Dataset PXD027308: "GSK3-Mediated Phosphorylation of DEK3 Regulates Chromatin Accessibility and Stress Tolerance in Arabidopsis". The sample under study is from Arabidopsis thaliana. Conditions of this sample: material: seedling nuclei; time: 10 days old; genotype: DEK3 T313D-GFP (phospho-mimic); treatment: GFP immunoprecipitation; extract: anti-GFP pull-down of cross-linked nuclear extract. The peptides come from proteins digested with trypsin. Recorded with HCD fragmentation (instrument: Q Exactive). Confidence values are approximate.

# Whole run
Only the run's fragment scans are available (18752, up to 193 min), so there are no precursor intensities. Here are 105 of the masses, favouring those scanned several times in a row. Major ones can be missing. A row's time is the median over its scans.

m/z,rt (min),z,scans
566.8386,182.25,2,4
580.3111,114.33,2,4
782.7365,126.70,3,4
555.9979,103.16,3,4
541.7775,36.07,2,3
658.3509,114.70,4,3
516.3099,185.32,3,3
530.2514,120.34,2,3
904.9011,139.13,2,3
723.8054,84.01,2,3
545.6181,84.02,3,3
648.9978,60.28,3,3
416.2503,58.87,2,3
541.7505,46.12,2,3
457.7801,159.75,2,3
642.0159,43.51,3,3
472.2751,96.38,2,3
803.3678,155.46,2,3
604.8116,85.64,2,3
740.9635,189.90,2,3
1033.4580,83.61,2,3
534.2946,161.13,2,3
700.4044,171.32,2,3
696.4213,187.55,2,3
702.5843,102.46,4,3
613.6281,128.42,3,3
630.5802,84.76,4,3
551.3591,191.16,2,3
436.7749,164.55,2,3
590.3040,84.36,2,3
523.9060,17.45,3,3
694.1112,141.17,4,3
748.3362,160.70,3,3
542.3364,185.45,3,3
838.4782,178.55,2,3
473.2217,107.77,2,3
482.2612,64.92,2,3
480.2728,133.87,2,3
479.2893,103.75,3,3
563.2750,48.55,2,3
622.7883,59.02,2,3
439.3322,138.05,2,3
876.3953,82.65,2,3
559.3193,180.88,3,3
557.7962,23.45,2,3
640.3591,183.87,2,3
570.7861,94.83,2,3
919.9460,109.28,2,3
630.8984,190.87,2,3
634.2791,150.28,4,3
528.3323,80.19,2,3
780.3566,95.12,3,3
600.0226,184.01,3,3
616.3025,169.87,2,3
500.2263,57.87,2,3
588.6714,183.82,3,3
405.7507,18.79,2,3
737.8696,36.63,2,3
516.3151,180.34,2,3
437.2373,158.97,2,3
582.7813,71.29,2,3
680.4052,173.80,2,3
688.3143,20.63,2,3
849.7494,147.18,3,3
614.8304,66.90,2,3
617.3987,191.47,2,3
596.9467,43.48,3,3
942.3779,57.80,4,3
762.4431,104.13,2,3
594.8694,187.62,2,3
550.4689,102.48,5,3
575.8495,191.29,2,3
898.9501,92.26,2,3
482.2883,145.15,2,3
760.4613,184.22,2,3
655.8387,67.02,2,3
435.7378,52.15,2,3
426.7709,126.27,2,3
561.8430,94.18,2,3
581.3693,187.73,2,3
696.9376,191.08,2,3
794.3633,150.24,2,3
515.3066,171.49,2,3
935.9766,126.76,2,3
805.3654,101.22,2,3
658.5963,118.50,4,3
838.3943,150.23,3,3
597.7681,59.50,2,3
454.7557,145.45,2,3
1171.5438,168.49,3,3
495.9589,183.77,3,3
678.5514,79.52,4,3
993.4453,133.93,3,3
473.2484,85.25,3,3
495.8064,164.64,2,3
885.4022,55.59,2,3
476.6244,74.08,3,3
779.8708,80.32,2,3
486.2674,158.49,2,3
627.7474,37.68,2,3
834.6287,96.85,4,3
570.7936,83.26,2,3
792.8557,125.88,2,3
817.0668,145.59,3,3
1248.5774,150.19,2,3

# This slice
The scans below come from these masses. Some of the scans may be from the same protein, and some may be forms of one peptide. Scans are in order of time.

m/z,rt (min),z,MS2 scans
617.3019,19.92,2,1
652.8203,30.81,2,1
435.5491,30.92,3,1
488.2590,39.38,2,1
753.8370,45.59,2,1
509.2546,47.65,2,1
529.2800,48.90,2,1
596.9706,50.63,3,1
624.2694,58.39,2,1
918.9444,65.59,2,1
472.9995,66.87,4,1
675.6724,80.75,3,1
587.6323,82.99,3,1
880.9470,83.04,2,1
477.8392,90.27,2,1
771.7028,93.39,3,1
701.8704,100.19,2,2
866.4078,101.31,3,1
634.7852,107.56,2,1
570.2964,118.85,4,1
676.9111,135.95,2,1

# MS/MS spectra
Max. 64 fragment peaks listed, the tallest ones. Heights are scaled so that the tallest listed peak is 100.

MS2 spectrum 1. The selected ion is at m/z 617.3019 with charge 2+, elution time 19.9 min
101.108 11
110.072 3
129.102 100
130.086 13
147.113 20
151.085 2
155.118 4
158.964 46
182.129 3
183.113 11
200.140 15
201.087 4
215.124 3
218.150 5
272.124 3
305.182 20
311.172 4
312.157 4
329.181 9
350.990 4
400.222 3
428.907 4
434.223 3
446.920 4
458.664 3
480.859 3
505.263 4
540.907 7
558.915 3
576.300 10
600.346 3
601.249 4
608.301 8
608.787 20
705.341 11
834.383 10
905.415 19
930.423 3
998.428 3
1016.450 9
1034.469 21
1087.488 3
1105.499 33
What each peak is:
129.102  y1-H2O+
1105.499  y11+
1034.469  y10+
305.182  y3+
147.113  y1+
608.787  p-NH3++
905.415  y9+
200.140  b2+
130.086  y1-NH3+
705.341  y7+
101.108  a1+
183.113  b2-NH3+
834.383  y8+
576.300  y6+
329.181  b3+
1016.450  b10+
608.301  p-H2O++
218.150  y2+
312.157  b3-NH3+
201.087  int. AE
311.172  b3-H2O+
505.263  y5+
434.223  y4+
998.428  b10-H2O+
182.129  b2-H2O+
400.222  b4+
1087.488  b11+
272.124  int. AEA
Assignment: KAEAEEAAESAK
Confidence in the match: near certain, 99%
Source protein: Uncharacterized protein (C24_LOCUS20401, A0A5S9XZ69)

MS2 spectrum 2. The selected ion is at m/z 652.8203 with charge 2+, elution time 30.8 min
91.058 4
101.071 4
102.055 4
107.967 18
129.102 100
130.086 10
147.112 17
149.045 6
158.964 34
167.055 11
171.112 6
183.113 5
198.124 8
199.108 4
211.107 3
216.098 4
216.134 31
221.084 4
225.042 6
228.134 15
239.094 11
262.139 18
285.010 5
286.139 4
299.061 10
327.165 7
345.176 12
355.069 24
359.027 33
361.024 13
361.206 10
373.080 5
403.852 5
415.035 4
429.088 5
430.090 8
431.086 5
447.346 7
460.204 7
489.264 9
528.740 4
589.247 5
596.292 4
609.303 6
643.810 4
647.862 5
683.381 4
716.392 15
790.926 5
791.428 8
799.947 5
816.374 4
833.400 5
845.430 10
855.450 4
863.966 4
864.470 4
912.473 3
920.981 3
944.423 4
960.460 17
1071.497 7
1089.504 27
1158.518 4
What each peak is:
129.102  y1-H2O+
216.134  b2+
1089.504  y10+
262.139  y2+
147.112  y1+
960.460  y9+
228.134  int. GGI
716.392  y7+
345.176  b3+
130.086  y1-NH3+
361.206  y3+
845.430  y8+
489.264  y4+
198.124  b2-H2O+
1071.497  y10-H2O+
327.165  b3-H2O+
460.204  b4+
609.303  y11++
589.247  b5+
199.108  b2-NH3+
1158.518  b11+
101.071  Q immonium
816.374  b8+
643.810  p-H2O++
944.423  b9+
102.055  E immonium
Assignment: SKEDEGGIQVDK
Confidence in the match: near certain, 99%
Source protein: hypothetical protein (At2g21820, A0A654EUY9)

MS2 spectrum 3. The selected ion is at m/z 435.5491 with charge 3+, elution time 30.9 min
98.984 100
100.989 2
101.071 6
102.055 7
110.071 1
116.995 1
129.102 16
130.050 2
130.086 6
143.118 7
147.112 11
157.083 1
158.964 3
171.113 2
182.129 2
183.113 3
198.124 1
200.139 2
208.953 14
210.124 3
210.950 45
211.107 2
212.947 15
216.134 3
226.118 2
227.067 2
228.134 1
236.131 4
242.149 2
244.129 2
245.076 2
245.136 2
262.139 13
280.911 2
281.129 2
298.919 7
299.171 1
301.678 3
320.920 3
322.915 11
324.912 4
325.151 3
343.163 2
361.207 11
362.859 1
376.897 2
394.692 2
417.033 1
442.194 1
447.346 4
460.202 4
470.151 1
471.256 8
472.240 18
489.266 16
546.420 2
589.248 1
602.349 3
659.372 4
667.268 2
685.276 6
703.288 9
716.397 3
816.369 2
Same neutral mass as scan 2, in a different charge state and at about the same time. Shared peaks include scan 2's b4+, b5+, b8+, y1+, y2+, y3+, y4+ and y7+.
What each peak is:
472.240  y4-NH3+
129.102  y1-H2O+
489.266  y4+
262.139  y2+
361.207  y3+
147.112  y1+
703.288  b7+
471.256  y4-H2O+
102.055  E immonium
130.086  y1-NH3+
685.276  b7-H2O+
101.071  Q immonium
236.131  y4-H2O++
659.372  y6+
460.202  b4+
216.134  b2+
602.349  y5+
301.678  y5++
716.397  y7+
343.163  int. QVD
244.129  y2-H2O+
245.136  y4++
816.369  b8+
228.134  int. GGI
299.171  int. GIQ
442.194  b4-H2O+
198.124  b2-H2O+
589.248  b5+
Assignment: SKEDEGGIQVDK
Confidence in the match: near certain, 99%
Source protein: hypothetical protein (At2g21820, A0A654EUY9)

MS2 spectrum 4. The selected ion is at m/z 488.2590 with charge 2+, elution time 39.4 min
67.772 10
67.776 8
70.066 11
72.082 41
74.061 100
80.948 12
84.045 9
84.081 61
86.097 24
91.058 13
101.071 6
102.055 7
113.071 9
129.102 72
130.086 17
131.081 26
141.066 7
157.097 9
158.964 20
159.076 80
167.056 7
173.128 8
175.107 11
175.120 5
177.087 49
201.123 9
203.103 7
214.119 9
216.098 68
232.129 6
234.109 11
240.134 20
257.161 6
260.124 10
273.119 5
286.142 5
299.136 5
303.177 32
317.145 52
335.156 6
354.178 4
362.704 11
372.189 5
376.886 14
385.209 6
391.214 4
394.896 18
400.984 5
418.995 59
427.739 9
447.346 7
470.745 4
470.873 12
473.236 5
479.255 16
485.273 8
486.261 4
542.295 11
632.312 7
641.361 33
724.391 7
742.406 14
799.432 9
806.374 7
What each peak is:
74.061  T immonium
159.076  y2-H2O+
129.102  int. GV-CO
216.098  y3-H2O+
84.081  K-NH3 immonium
317.145  y4-H2O+
177.087  y2+
72.082  V immonium
641.361  b6+
86.097  L/I immonium
240.134  b2-NH3+
479.255  p-H2O++
742.406  b7+
542.295  b5+
234.109  y3+
362.704  b7-H2O++
260.124  int. TGT
84.045  Q-NH3 immonium
799.432  b8+
201.123  int. VT
157.097  int. GV
173.128  int. VT-CO
485.273  b4+
724.391  b7-H2O+
385.209  int. DLGV
257.161  b2+
101.071  Q immonium
335.156  y4+
473.236  y6-H2O+
372.189  b3+
286.142  int. DLG
391.214  b8-H2O++
354.178  b3-H2O+
Assignment: KQDLGVTGTG
Confidence in the match: near certain, 99%
Source protein: hypothetical protein (At2g21820, A0A654EUY9)

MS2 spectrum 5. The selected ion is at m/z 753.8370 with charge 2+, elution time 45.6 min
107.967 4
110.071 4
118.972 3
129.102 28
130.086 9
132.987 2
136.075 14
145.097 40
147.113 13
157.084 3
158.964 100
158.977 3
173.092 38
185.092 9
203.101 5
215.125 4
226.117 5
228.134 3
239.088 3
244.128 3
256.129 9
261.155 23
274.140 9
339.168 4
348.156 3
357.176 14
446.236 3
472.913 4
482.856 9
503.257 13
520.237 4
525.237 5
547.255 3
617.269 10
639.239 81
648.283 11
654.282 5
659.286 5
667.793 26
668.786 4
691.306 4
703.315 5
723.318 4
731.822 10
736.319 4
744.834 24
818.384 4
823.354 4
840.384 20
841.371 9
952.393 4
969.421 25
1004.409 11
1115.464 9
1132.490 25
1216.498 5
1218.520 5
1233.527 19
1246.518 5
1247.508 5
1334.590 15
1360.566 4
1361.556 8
What each peak is:
145.097  a2+
173.092  b2+
129.102  y1-H2O+
667.793  y12++
1132.490  y10+
969.421  y9+
744.834  p-H2O++
261.155  y2+
840.384  y8+
1233.527  y11+
1334.590  y12+
357.176  b4-H2O+
136.075  Y immonium
147.113  y1+
503.257  y5+
1004.409  b9+
617.269  y11++
185.092  int. TT-H2O
1115.464  y10-NH3+
130.086  y1-NH3+
274.140  b3+
256.129  b3-H2O+
203.101  int. TT
654.282  y6+
659.286  y12-NH3++
1246.518  b12+
1218.520  a12+
703.315  y13++
1216.498  y11-NH3+
736.319  b7-H2O+
823.354  y8-NH3+
952.393  y9-NH3+
520.237  b5-H2O+
1360.566  b13+
244.128  y2-NH3+
446.236  y4+
Assignment: TATTYESVEGGQNK and a sodium ion in place of a proton (+21.982 Da), position not fixed by the fragments
Confidence in the match: very likely, 90%
Source protein: hypothetical protein (At2g21820, A0A654EUY9)

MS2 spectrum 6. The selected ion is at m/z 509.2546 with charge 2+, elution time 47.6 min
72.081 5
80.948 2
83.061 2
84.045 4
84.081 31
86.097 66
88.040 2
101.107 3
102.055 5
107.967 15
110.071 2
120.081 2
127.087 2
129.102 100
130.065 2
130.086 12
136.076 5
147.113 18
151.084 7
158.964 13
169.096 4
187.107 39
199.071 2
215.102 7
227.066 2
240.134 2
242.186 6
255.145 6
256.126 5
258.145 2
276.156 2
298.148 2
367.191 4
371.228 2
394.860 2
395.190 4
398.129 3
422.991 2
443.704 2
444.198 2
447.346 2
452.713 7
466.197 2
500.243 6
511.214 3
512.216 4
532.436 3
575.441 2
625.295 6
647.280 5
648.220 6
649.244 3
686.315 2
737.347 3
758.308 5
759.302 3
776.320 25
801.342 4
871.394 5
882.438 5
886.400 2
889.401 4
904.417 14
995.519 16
What each peak is:
129.102  y1-H2O+
86.097  L/I immonium
84.081  K-NH3 immonium
776.320  y5+
147.113  y1+
130.086  y1-NH3+
242.186  b2+
500.243  p-H2O++
136.076  Y immonium
871.394  b6+
647.280  y4+
102.055  E immonium
758.308  y5-H2O+
889.401  y6+
84.045  E-H2O immonium
101.107  a1+
371.228  b3+
Assignment: KLEWYEK + a sodium ion in place of a proton (+21.982 Da) (site open)
Confidence in the match: very likely, 90%
Source protein: GTPase ERA-like, chloroplastic (At5g66470, Q8VZ74)

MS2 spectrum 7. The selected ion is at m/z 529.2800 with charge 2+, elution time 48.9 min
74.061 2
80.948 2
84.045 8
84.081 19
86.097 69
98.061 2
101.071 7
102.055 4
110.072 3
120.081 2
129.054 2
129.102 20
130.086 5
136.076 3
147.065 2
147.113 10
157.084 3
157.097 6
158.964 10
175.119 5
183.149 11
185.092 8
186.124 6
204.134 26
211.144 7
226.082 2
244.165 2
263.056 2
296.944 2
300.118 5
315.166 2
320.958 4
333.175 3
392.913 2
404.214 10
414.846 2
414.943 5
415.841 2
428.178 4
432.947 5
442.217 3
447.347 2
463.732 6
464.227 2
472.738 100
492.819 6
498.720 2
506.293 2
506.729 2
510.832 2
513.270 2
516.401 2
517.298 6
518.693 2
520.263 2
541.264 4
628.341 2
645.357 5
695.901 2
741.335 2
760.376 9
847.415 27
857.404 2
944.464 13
What each peak is:
472.738  y9++
86.097  L/I immonium
847.415  y8+
204.134  y2+
129.102  y1-H2O+
84.081  K-NH3 immonium
944.464  y9+
183.149  a2+
147.113  y1+
404.214  y4+
760.376  y7+
185.092  int. PS
84.045  E-H2O immonium
211.144  b2+
101.071  Q immonium
157.097  int. PS-CO
517.298  y5+
186.124  y2-H2O+
463.732  y9-H2O++
645.357  y6+
130.086  y1-NH3+
300.118  int. PSD
428.178  int. PSDQ
102.055  E immonium
541.264  b5+
333.175  y3+
464.227  y9-NH3++
315.166  y3-H2O+
513.270  a5+
Assignment: IPSDQIAEGK
Confidence in the match: near certain, 99%
Source protein: Low-temperature-induced 65 kDa protein (LTI65, Q04980)

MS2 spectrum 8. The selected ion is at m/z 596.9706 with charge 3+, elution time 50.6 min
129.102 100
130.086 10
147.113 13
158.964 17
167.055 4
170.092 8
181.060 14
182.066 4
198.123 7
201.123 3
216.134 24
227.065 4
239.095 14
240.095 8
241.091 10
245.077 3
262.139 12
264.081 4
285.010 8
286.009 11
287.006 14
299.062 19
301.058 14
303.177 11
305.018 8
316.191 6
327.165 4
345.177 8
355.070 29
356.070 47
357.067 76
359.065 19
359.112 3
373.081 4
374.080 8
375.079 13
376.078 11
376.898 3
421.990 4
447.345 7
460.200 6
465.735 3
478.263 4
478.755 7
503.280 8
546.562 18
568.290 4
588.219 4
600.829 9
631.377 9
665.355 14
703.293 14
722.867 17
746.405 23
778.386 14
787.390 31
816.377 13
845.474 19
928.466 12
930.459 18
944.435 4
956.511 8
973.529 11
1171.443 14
Relative to scan 2, the neutral mass is about 484.26 Da heavier. The peaks in common include scan 2's b2+, b3+, b4+, b8+, b9+, y1+ and y2+. Shifted by that mass: scan 2's y3+ to 845.474 (y7+ here), y4+ to 973.529 (y8+ here).
What each peak is:
129.102  y1-H2O+
787.390  y14++
216.134  b2+
746.405  y6+
845.474  y7+
722.867  y13++
703.293  b7+
665.355  y12++
778.386  y14-H2O++
147.113  y1+
816.377  b8+
262.139  y2+
973.529  y8+
130.086  y1-NH3+
600.829  y11++
631.377  y5+
503.280  y4+
345.177  b3+
956.511  y8-NH3+
198.123  b2-H2O+
478.755  y8-NH3++
316.191  y5++
460.200  b4+
944.435  b9+
478.263  y8-H2O++
327.165  b3-H2O+
Assignment: SKEDEGGIQVDKLQDK
Confidence in the match: near certain, 99%
Source protein: hypothetical protein (At2g21820, A0A654EUY9)

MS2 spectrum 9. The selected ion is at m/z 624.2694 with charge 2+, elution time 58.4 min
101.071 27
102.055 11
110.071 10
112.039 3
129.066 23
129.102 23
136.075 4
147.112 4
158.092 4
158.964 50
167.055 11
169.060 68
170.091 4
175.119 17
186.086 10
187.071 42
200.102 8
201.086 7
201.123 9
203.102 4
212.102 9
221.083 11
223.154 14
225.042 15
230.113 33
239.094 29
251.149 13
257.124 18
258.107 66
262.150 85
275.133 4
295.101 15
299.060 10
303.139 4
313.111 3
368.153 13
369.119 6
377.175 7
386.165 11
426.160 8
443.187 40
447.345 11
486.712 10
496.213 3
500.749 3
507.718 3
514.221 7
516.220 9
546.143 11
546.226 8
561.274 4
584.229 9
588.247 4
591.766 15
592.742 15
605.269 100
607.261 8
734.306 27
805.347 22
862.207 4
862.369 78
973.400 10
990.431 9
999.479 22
What each peak is:
605.269  y5+
262.150  y2+
862.369  y8+
169.060  b2-H2O+
258.107  b3+
187.071  b2+
443.187  b5+
230.113  a3+
734.306  y6+
101.071  Q immonium
129.066  int. GA
805.347  y7+
257.124  int. GAQ
175.119  y1+
368.153  b4-H2O+
102.055  a1+
386.165  b4+
973.400  y9-NH3+
486.712  y9-H2O++
186.086  int. QG
990.431  y9+
426.160  b5-NH3+
200.102  int. AQ
201.086  int. AE
377.175  y3+
514.221  b6+
588.247  y5-NH3+
158.092  y1-NH3+
496.213  b6-H2O+
Assignment: [+42.0106]-SGAQGAEPMDSR
Confidence in the match: near certain, 99%
Source protein: hypothetical protein (At2g21820, A0A654EUY9)

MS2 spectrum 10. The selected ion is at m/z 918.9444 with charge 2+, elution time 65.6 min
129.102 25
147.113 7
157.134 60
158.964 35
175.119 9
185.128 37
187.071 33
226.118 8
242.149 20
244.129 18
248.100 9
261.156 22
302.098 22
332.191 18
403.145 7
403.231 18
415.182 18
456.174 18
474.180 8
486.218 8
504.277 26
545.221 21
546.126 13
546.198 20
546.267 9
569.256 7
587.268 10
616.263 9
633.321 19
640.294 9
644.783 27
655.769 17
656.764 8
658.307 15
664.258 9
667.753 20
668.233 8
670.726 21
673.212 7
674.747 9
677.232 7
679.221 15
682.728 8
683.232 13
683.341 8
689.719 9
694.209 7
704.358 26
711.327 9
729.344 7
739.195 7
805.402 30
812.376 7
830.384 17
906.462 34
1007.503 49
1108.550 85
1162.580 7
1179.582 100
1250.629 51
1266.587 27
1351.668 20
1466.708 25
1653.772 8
What each peak is:
1179.582  y12+
1108.550  y11+
157.134  a2+
1250.629  y13+
1007.503  y10+
185.128  b2+
906.462  y9+
187.071  int. GE
805.402  y8+
504.277  y5+
704.358  y7+
129.102  y1-H2O+
1466.708  y15+
302.098  int. GED
261.156  y2+
242.149  b3+
1351.668  y14+
633.321  y6+
244.129  y2-NH3+
403.231  y4+
332.191  y3+
415.182  int. IGED
830.384  b9+
658.307  b7+
587.268  b6+
711.327  b8-H2O+
640.294  b7-H2O+
546.267  y11-NH3++
486.218  b5+
569.256  b6-H2O+
729.344  b8+
403.145  int. GEDT
812.376  b9-H2O+
147.113  y1+
Assignment: AIGEDTAATTTTAETAANK
Confidence in the match: near certain, 99%
Source protein: hypothetical protein (At3g58450, A0A384KMS3)

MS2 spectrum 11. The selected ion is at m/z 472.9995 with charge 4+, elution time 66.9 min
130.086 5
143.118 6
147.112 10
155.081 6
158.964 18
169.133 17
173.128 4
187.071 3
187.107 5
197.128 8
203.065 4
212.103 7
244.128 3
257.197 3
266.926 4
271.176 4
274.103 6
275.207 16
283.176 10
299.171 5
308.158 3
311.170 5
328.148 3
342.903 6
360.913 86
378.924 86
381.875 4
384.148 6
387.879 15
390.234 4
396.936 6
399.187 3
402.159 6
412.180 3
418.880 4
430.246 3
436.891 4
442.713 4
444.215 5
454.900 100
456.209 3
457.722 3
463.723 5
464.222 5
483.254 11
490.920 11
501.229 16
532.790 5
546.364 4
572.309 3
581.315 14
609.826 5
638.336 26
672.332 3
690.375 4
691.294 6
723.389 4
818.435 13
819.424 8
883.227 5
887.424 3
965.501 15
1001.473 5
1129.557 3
What each peak is:
638.336  y13++
275.207  y2+
501.229  b6+
965.501  y9+
387.879  y11+++
581.315  y11++
818.435  y8+
483.254  y9++
147.112  y1+
212.103  int. GGP
274.103  int. SDA
311.170  int. GGPV
609.826  y12++
532.790  y10++
187.107  b2+
299.171  int. AGLG
130.086  y1-NH3+
723.389  y15++
690.375  y6+
390.234  y3+
257.197  y2-H2O+
572.309  y11-H2O++
244.128  y4-H2O++
Assignment: VSDAAGLGGPVFGAGKDDKK
Confidence in the match: near certain, 99%
Source protein: hypothetical protein (At2g21820, A0A654EUY9)

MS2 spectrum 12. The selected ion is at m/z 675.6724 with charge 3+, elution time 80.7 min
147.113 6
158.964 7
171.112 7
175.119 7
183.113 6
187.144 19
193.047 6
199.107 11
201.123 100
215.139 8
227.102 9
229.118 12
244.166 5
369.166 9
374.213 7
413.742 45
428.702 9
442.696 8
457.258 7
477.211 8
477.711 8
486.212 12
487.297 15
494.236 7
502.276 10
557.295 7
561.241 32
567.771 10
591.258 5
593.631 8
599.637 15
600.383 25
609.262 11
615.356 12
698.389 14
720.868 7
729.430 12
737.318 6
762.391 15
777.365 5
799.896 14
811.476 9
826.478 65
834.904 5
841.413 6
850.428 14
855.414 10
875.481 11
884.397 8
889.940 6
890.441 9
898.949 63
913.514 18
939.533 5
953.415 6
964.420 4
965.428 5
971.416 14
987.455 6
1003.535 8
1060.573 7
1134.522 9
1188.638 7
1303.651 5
What each peak is:
201.123  a2+
826.478  y7+
898.949  y16++
413.742  y7++
600.383  y5+
913.514  y8+
762.391  y13-H2O++
599.637  y16+++
487.297  y4+
799.896  y14++
850.428  y15++
729.430  y6+
229.118  b2+
609.262  int. PTGTHD
199.107  int. PT
227.102  int. PE
890.441  y16-NH3++
720.868  y12++
1060.573  y9+
494.236  int. PTGTH
457.258  y8++
1188.638  y10+
171.112  int. PT-CO
841.413  y15-H2O++
147.113  y1+
889.940  y16-H2O++
965.428  b9+
1303.651  y11+
591.258  b11-H2O++
244.166  y2+
Assignment: DLPTGTHDQFSPELSRPK
Confidence in the match: near certain, 99%
Source protein: Low-temperature-induced 65 kDa protein (LTI65, Q04980)

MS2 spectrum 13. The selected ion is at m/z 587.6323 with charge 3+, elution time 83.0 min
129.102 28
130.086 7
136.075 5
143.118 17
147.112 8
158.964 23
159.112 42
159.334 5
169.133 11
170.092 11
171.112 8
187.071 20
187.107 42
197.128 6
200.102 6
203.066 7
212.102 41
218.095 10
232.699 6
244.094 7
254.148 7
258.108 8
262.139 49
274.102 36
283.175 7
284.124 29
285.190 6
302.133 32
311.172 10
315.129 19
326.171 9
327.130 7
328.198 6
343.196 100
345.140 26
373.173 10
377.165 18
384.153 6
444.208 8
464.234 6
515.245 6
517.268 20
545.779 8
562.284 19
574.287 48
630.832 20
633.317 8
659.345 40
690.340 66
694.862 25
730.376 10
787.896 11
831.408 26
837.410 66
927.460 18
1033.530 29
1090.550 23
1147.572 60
Compared with scan 11, the neutral mass is about 128.09 Da lighter. Recurring here: scan 11's b2+ and y1+. Shifted by that mass, divided by the ion's charge: that scan's y3+ to 262.139 (y2+ here), y6+ to 562.284 (y5+ here), y8+ to 690.340 (y7+ here), y9+ to 837.410 (y8+ here), y11++ to 517.268 (y10++ here).
What each peak is:
690.340  y7+
837.410  y8+
1147.572  y12+
262.139  y2+
574.287  y12++
187.107  b2+
159.112  a2+
212.102  int. GGP
659.345  y14++
274.102  int. SDA
302.133  b3+
1033.530  y10+
284.124  b3-H2O+
129.102  y1-H2O+
345.140  int. SDAA
831.408  y18++
694.862  y15++
1090.550  y11+
187.071  int. DA
630.832  y13++
517.268  y10++
562.284  y5+
315.129  int. DAAG
377.165  y3+
143.118  int. GL-CO
787.896  y17++
169.133  int. PV-CO
730.376  y16++
373.173  b4+
311.172  int. GGPV
633.317  y6+
258.108  int. DAA
545.779  y11++
147.112  y1+
171.112  int. GL
444.208  b5+
130.086  y1-NH3+
254.148  int. GPV
203.066  int. SD
197.128  int. PV
200.102  int. AAG
Assignment: VSDAAGLGGPVFGAGKDDK
Confidence in the match: near certain, 99%
Source protein: hypothetical protein (At2g21820, A0A654EUY9)

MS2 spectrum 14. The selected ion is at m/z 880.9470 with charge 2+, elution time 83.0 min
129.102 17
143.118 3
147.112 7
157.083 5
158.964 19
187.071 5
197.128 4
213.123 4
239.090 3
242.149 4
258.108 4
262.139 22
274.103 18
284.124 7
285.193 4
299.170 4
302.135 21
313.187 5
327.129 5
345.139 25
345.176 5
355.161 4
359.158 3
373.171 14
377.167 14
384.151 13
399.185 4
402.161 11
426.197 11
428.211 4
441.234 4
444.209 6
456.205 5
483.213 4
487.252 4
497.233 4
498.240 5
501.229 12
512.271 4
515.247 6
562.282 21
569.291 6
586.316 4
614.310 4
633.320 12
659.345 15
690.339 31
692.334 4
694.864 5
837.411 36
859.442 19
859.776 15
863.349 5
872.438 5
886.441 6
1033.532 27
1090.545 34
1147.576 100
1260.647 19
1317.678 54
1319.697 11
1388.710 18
Same neutral mass as scan 13, in a different charge state and at about the same time. Shared peaks include scan 13's y6+, y7+, y8+, y10+, y11+, y12+, y14++ and y15++.
What each peak is:
1147.576  y12+
1317.678  y14+
837.411  y8+
1090.545  y11+
690.339  y7+
1033.532  y10+
345.139  int. SDAA
262.139  y2+
302.135  b3+
562.282  y5+
1260.647  y13+
1388.710  y15+
274.103  int. SDA
129.102  y1-H2O+
659.345  y14++
373.171  b4+
377.167  y3+
501.229  b6+
633.320  y6+
426.197  b5-H2O+
147.112  y1+
284.124  b3-H2O+
444.209  b5+
872.438  p-NH3++
694.864  y15++
345.176  a4+
187.071  int. DA
313.187  int. AAGL
487.252  y4-H2O+
242.149  int. AGL
586.316  a7+
614.310  b7+
299.170  int. AGLG
258.108  int. DAA
355.161  b4-H2O+
483.213  b6-H2O+
197.128  int. PV
359.158  y3-H2O+
Assignment: VSDAAGLGGPVFGAGKDDK
Confidence in the match: near certain, 99%
Source protein: hypothetical protein (At2g21820, A0A654EUY9)

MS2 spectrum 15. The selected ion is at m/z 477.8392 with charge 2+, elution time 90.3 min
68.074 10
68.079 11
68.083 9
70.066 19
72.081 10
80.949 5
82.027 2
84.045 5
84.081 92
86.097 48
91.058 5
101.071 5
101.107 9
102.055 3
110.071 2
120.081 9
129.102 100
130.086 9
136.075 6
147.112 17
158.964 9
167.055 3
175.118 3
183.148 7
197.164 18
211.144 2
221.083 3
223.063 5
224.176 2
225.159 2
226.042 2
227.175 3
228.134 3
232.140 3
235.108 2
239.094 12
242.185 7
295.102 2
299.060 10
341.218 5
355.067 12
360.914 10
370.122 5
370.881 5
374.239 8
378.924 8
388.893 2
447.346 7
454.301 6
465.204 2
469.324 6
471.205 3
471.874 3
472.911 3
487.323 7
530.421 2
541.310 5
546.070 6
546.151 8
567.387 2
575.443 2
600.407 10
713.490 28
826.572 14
What each peak is:
129.102  y1-H2O+
84.081  K-NH3 immonium
86.097  L/I immonium
713.490  y6+
147.112  y1+
826.572  y7+
600.407  y5+
101.107  a1+
130.086  y1-NH3+
374.239  y3+
487.323  y4+
242.185  b2+
454.301  int. LLLN
469.324  p-NH3++
341.218  int. LLN
224.176  b2-H2O+
225.159  b2-NH3+
Assignment: KLLLLNLK
Confidence in the match: near certain, 99%
Source protein: Histone H1.1 (At1g06760, P26568)

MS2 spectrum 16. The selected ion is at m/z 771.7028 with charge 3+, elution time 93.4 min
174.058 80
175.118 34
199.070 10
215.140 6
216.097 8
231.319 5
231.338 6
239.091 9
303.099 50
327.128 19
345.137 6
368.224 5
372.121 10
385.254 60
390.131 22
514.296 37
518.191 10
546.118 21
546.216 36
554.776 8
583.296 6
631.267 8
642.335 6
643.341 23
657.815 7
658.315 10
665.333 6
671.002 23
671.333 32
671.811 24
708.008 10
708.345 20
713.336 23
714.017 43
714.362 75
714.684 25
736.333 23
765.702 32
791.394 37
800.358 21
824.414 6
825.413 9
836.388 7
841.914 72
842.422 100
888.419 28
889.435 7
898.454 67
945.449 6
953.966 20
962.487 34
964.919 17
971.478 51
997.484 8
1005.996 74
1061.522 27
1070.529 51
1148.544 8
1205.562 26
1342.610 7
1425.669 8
What each peak is:
842.422  y7+
174.058  b1+
1005.996  y17++
841.914  y14++
898.454  y15++
385.254  y3+
1070.529  y18++
971.478  y8+
303.099  b2+
714.017  y18+++
514.296  y4+
791.394  y13++
175.118  y1+
962.487  y16++
671.333  y17+++ isotope
765.702  p-H2O+++
888.419  b7+
1061.522  y18-H2O++
1205.562  b10+
671.811  b11++
643.341  y5+
713.336  y12++
671.002  y17+++
736.333  b12++
390.131  b3+
800.358  b13++
953.966  y16-NH3++
327.128  int. ESQ-H2O
964.919  b16++
518.191  b4+
372.121  b3-H2O+
825.413  y7-NH3+
997.484  y17-NH3++
216.097  int. SQ
554.776  y9++
1148.544  b9+
631.267  b5+
1425.669  y12+
1342.610  b11+
889.435  y15-H2O++
824.414  y7-H2O+
345.137  int. ESQ
215.140  int. LT
368.224  y3-NH3+
Assignment: [+42.0106]-MESQLTRPYGHEQAEEPIR
Confidence in the match: near certain, 99%
Source protein: Low-temperature-induced 65 kDa protein (LTI65, Q04980)

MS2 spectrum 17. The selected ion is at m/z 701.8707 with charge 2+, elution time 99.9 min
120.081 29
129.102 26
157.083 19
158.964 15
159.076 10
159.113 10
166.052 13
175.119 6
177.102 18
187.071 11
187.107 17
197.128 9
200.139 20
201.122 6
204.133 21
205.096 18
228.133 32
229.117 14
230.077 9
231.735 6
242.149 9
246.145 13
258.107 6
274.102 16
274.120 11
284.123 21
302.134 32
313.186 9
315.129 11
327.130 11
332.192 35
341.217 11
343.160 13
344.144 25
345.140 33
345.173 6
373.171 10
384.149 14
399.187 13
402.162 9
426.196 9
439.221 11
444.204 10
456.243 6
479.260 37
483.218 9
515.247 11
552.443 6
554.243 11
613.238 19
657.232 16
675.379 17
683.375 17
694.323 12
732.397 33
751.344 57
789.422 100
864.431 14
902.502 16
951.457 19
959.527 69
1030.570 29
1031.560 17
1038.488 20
Compared with scan 13, this peptide measures about 358.15 Da lighter. Shared peaks include that scan's b2+, b3+, b4+ and b5+. Shifted by that mass: scan 13's y5+ to 204.133 (y2+ here), y7+ to 332.192 (y4+ here), y8+ to 479.260 (y5+ here), y10+ to 675.379 (y7+ here), y11+ to 732.397 (y8+ here).
What each peak is:
789.422  y9+
959.527  y11+
479.260  y5+
332.192  y4+
345.140  int. SDAA
732.397  y8+
302.134  b3+
228.133  int. GLG
1030.570  y12+
120.081  F immonium
129.102  y1-H2O+
284.123  b3-H2O+
204.133  y2+
177.102  int. FG-CO
205.096  int. FG
187.107  b2+
675.379  y7+
902.502  y10+
274.102  int. SDA
187.071  int. DA
315.129  int. DAAG
159.076  int. DA-CO
373.171  b4+
444.204  b5+
159.113  a2+
426.196  b5-H2O+
197.128  int. PV
242.149  int. AGL
483.218  b6-H2O+
313.186  int. AAGL
345.173  a4+
258.107  int. DAA
Assignment: VSDAAGLGGPVFGAGK
Confidence in the match: near certain, 99%
Source protein: hypothetical protein (At2g21820, A0A654EUY9)

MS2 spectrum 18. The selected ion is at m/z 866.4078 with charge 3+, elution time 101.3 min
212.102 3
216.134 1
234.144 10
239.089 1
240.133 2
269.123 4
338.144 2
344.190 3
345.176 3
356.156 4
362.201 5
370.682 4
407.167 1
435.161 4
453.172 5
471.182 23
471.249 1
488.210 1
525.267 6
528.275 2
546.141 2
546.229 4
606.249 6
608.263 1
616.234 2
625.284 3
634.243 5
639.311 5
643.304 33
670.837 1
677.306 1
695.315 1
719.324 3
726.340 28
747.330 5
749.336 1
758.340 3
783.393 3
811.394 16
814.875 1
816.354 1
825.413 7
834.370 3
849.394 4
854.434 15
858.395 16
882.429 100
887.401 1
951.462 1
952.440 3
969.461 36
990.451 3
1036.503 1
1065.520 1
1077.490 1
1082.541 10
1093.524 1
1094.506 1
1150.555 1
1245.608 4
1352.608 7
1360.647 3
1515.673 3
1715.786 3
What each peak is:
882.429  b8+
969.461  y9+
643.304  b5+
726.340  y6+
471.182  int. PGGGSD
858.395  b17++
811.394  b7+
854.434  a8+
1082.541  y10+
234.144  y2+
1352.608  b14+
825.413  y7+
525.267  y4+
639.311  y5+
362.201  y3+
370.682  b6++
1245.608  y11+
849.394  b17-H2O++
356.156  int. PGGGS
269.123  int. PGGG
345.176  y3-NH3+
1515.673  b15+
783.393  a7+
1715.786  b17+
952.440  y9-NH3+
212.102  int. PGG
344.190  y3-H2O+
758.340  b15++
1360.647  y12+
528.275  b4+
240.133  int. PAA
814.875  b16++
1036.503  b10+
749.336  b15-H2O++
1065.520  y10-NH3+
1150.555  b12+
951.462  y9-H2O+
216.134  y2-H2O+
1093.524  b11+
Assignment: RLEEDPAAPGGGSDYLSGVSNYQSK
Confidence in the match: near certain, 99%
Source protein: Low-temperature-induced 65 kDa protein (LTI65, Q04980)

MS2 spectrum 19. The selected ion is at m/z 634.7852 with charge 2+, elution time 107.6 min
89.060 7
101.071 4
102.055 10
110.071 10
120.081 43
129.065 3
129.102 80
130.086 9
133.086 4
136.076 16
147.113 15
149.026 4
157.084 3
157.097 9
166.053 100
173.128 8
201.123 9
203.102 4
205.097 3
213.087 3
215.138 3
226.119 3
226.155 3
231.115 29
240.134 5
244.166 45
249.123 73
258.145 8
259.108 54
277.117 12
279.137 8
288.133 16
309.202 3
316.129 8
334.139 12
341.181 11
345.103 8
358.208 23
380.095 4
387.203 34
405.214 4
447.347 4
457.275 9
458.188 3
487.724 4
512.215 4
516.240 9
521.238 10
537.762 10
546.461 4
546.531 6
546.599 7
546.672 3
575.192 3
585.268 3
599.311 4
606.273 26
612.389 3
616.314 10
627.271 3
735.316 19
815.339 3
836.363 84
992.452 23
What each peak is:
836.363  y7+
129.102  y1-H2O+
249.123  a2+
259.108  b2-H2O+
244.166  y2+
120.081  F immonium
606.273  y5+
358.208  y3+
992.452  y9+
735.316  y6+
147.113  y1+
334.139  b3+
277.117  b2+
341.181  y3-NH3+
102.055  a1+
201.123  int. VT
457.275  y4+
157.097  int. GV
130.086  y1-NH3+
516.240  b5-H2O+
316.129  b3-H2O+
258.145  int. GVT
173.128  int. VT-CO
240.134  int. GVT-H2O
405.214  int. FGVT
380.095  int. TEC[+45.9877]
487.724  y9-H2O++
226.155  y2-H2O+
205.097  int. FG
Assignment: EFGVTEC[+45.9877]VNPK
Confidence in the match: very likely, 90%
Source protein: Alcohol dehydrogenase class-P (ADH1, P06525)

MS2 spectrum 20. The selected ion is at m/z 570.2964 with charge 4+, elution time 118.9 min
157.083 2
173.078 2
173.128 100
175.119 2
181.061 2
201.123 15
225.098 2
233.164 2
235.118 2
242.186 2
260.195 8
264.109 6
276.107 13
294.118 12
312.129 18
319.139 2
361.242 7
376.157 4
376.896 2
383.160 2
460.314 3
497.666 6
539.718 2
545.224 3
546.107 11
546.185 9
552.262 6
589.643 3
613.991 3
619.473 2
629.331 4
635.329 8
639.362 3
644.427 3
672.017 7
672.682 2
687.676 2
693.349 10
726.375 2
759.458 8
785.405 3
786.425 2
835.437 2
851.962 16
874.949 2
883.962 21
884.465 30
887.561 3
What each peak is:
173.128  a2+
884.465  y15++ isotope
883.962  y15++
312.129  int. SSH
851.962  y15-CH4SO++
201.123  b2+
294.118  int. SSH-H2O
693.349  y18+++
759.458  y7+
635.329  y16+++
260.195  y2+
361.242  y3+
887.561  y8+
460.314  y4+
589.643  y15+++
644.427  y6+
874.949  y15-H2O++
835.437  y14++
726.375  y19+++
225.098  int. SH
235.118  int. HP
242.186  y2-H2O+
Assignment: TVSSHPTYEEM[+15.9949]IKDAIVTLK
Confidence in the match: near certain, 99%
Source protein: Histone H1.1 (At1g06760, P26568)

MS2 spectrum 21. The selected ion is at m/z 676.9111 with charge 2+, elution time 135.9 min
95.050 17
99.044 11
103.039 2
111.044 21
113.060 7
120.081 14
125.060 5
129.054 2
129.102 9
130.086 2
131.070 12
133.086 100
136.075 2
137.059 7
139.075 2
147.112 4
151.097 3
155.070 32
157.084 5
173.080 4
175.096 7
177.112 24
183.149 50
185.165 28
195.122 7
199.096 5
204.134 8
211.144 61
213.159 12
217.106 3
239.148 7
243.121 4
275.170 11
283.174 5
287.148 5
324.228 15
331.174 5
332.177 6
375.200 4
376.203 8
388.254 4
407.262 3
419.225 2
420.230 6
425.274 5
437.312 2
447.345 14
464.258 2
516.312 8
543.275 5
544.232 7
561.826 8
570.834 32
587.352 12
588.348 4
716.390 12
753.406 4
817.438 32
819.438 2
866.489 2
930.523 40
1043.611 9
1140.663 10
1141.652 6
What each peak is:
930.523  y10+
570.834  y12++
817.438  y9+
185.165  a2+
324.228  int. PLL
587.352  y7+
716.390  y8+
213.159  b2+
275.170  y3+
1140.663  y12+
129.102  y1-H2O+
1043.611  y11+
561.826  y12-H2O++
516.312  y6+
204.134  y2+
425.274  int. PLLT
147.112  y1+
388.254  y4+
130.086  y1-NH3+
Assignment: LVPLLTEAGAIAGK
Confidence in the match: near certain, 99%
Source protein: Glutaredoxin-C2 (GRXC2, Q9FNE2)

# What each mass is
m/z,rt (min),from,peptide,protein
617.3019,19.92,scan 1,KAEAEEAAESAK,Uncharacterized protein (A0A5S9XZ69)
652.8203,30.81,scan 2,SKEDEGGIQVDK,hypothetical protein (A0A654EUY9)
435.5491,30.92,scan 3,SKEDEGGIQVDK,hypothetical protein (A0A654EUY9)
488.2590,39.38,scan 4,KQDLGVTGTG,hypothetical protein (A0A654EUY9)
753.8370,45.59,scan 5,TATTYESVEGGQNK + a sodium ion in place of a proton (+21.982 Da) (site open),hypothetical protein (A0A654EUY9)
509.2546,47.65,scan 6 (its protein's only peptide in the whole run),"KLEWYEK and a sodium ion in place of a proton (+21.982 Da), position not fixed by the fragments",At5g66470 (rests on one peptide)
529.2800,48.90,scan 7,IPSDQIAEGK,LTI65
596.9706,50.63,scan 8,SKEDEGGIQVDKLQDK,hypothetical protein (A0A654EUY9)
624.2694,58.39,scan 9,[+42.0106]-SGAQGAEPMDSR,hypothetical protein (A0A654EUY9)
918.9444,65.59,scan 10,AIGEDTAATTTTAETAANK,hypothetical protein (A0A384KMS3)
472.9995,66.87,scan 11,VSDAAGLGGPVFGAGKDDKK,hypothetical protein (A0A654EUY9)
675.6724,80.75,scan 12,DLPTGTHDQFSPELSRPK,LTI65
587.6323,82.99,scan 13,VSDAAGLGGPVFGAGKDDK,hypothetical protein (A0A654EUY9)
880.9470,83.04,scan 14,VSDAAGLGGPVFGAGKDDK,hypothetical protein (A0A654EUY9)
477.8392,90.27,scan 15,KLLLLNLK,At1g06760
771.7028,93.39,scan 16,[+42.0106]-MESQLTRPYGHEQAEEPIR,LTI65
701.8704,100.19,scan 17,VSDAAGLGGPVFGAGK,hypothetical protein (A0A654EUY9)
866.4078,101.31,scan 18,RLEEDPAAPGGGSDYLSGVSNYQSK,LTI65
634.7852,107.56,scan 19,EFGVTEC[+45.9877]VNPK,ADH1
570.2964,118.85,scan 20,TVSSHPTYEEM[+15.9949]IKDAIVTLK,At1g06760
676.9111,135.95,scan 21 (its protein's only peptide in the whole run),LVPLLTEAGAIAGK,GRXC2 (rests on one peptide)

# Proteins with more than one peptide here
- Scans 2, 3, 4, 5, 8, 9, 11, 13, 14 and 17: 8 peptides of hypothetical protein (At2g21820, A0A654EUY9). These scans cover residues 2-27 and 34-78 of its 78 residues.
- Scans 7, 12, 16 and 18: 4 peptides of Low-temperature-induced 65 kDa protein (LTI65, Q04980). These scans cover residues 1-19, 228-252, 344-361 and 534-543 of its 619 residues.
- Scans 15 and 20: 2 peptides of Histone H1.1 (At1g06760, P26568). These scans cover residues 58-77 and 104-111 of its 274 residues.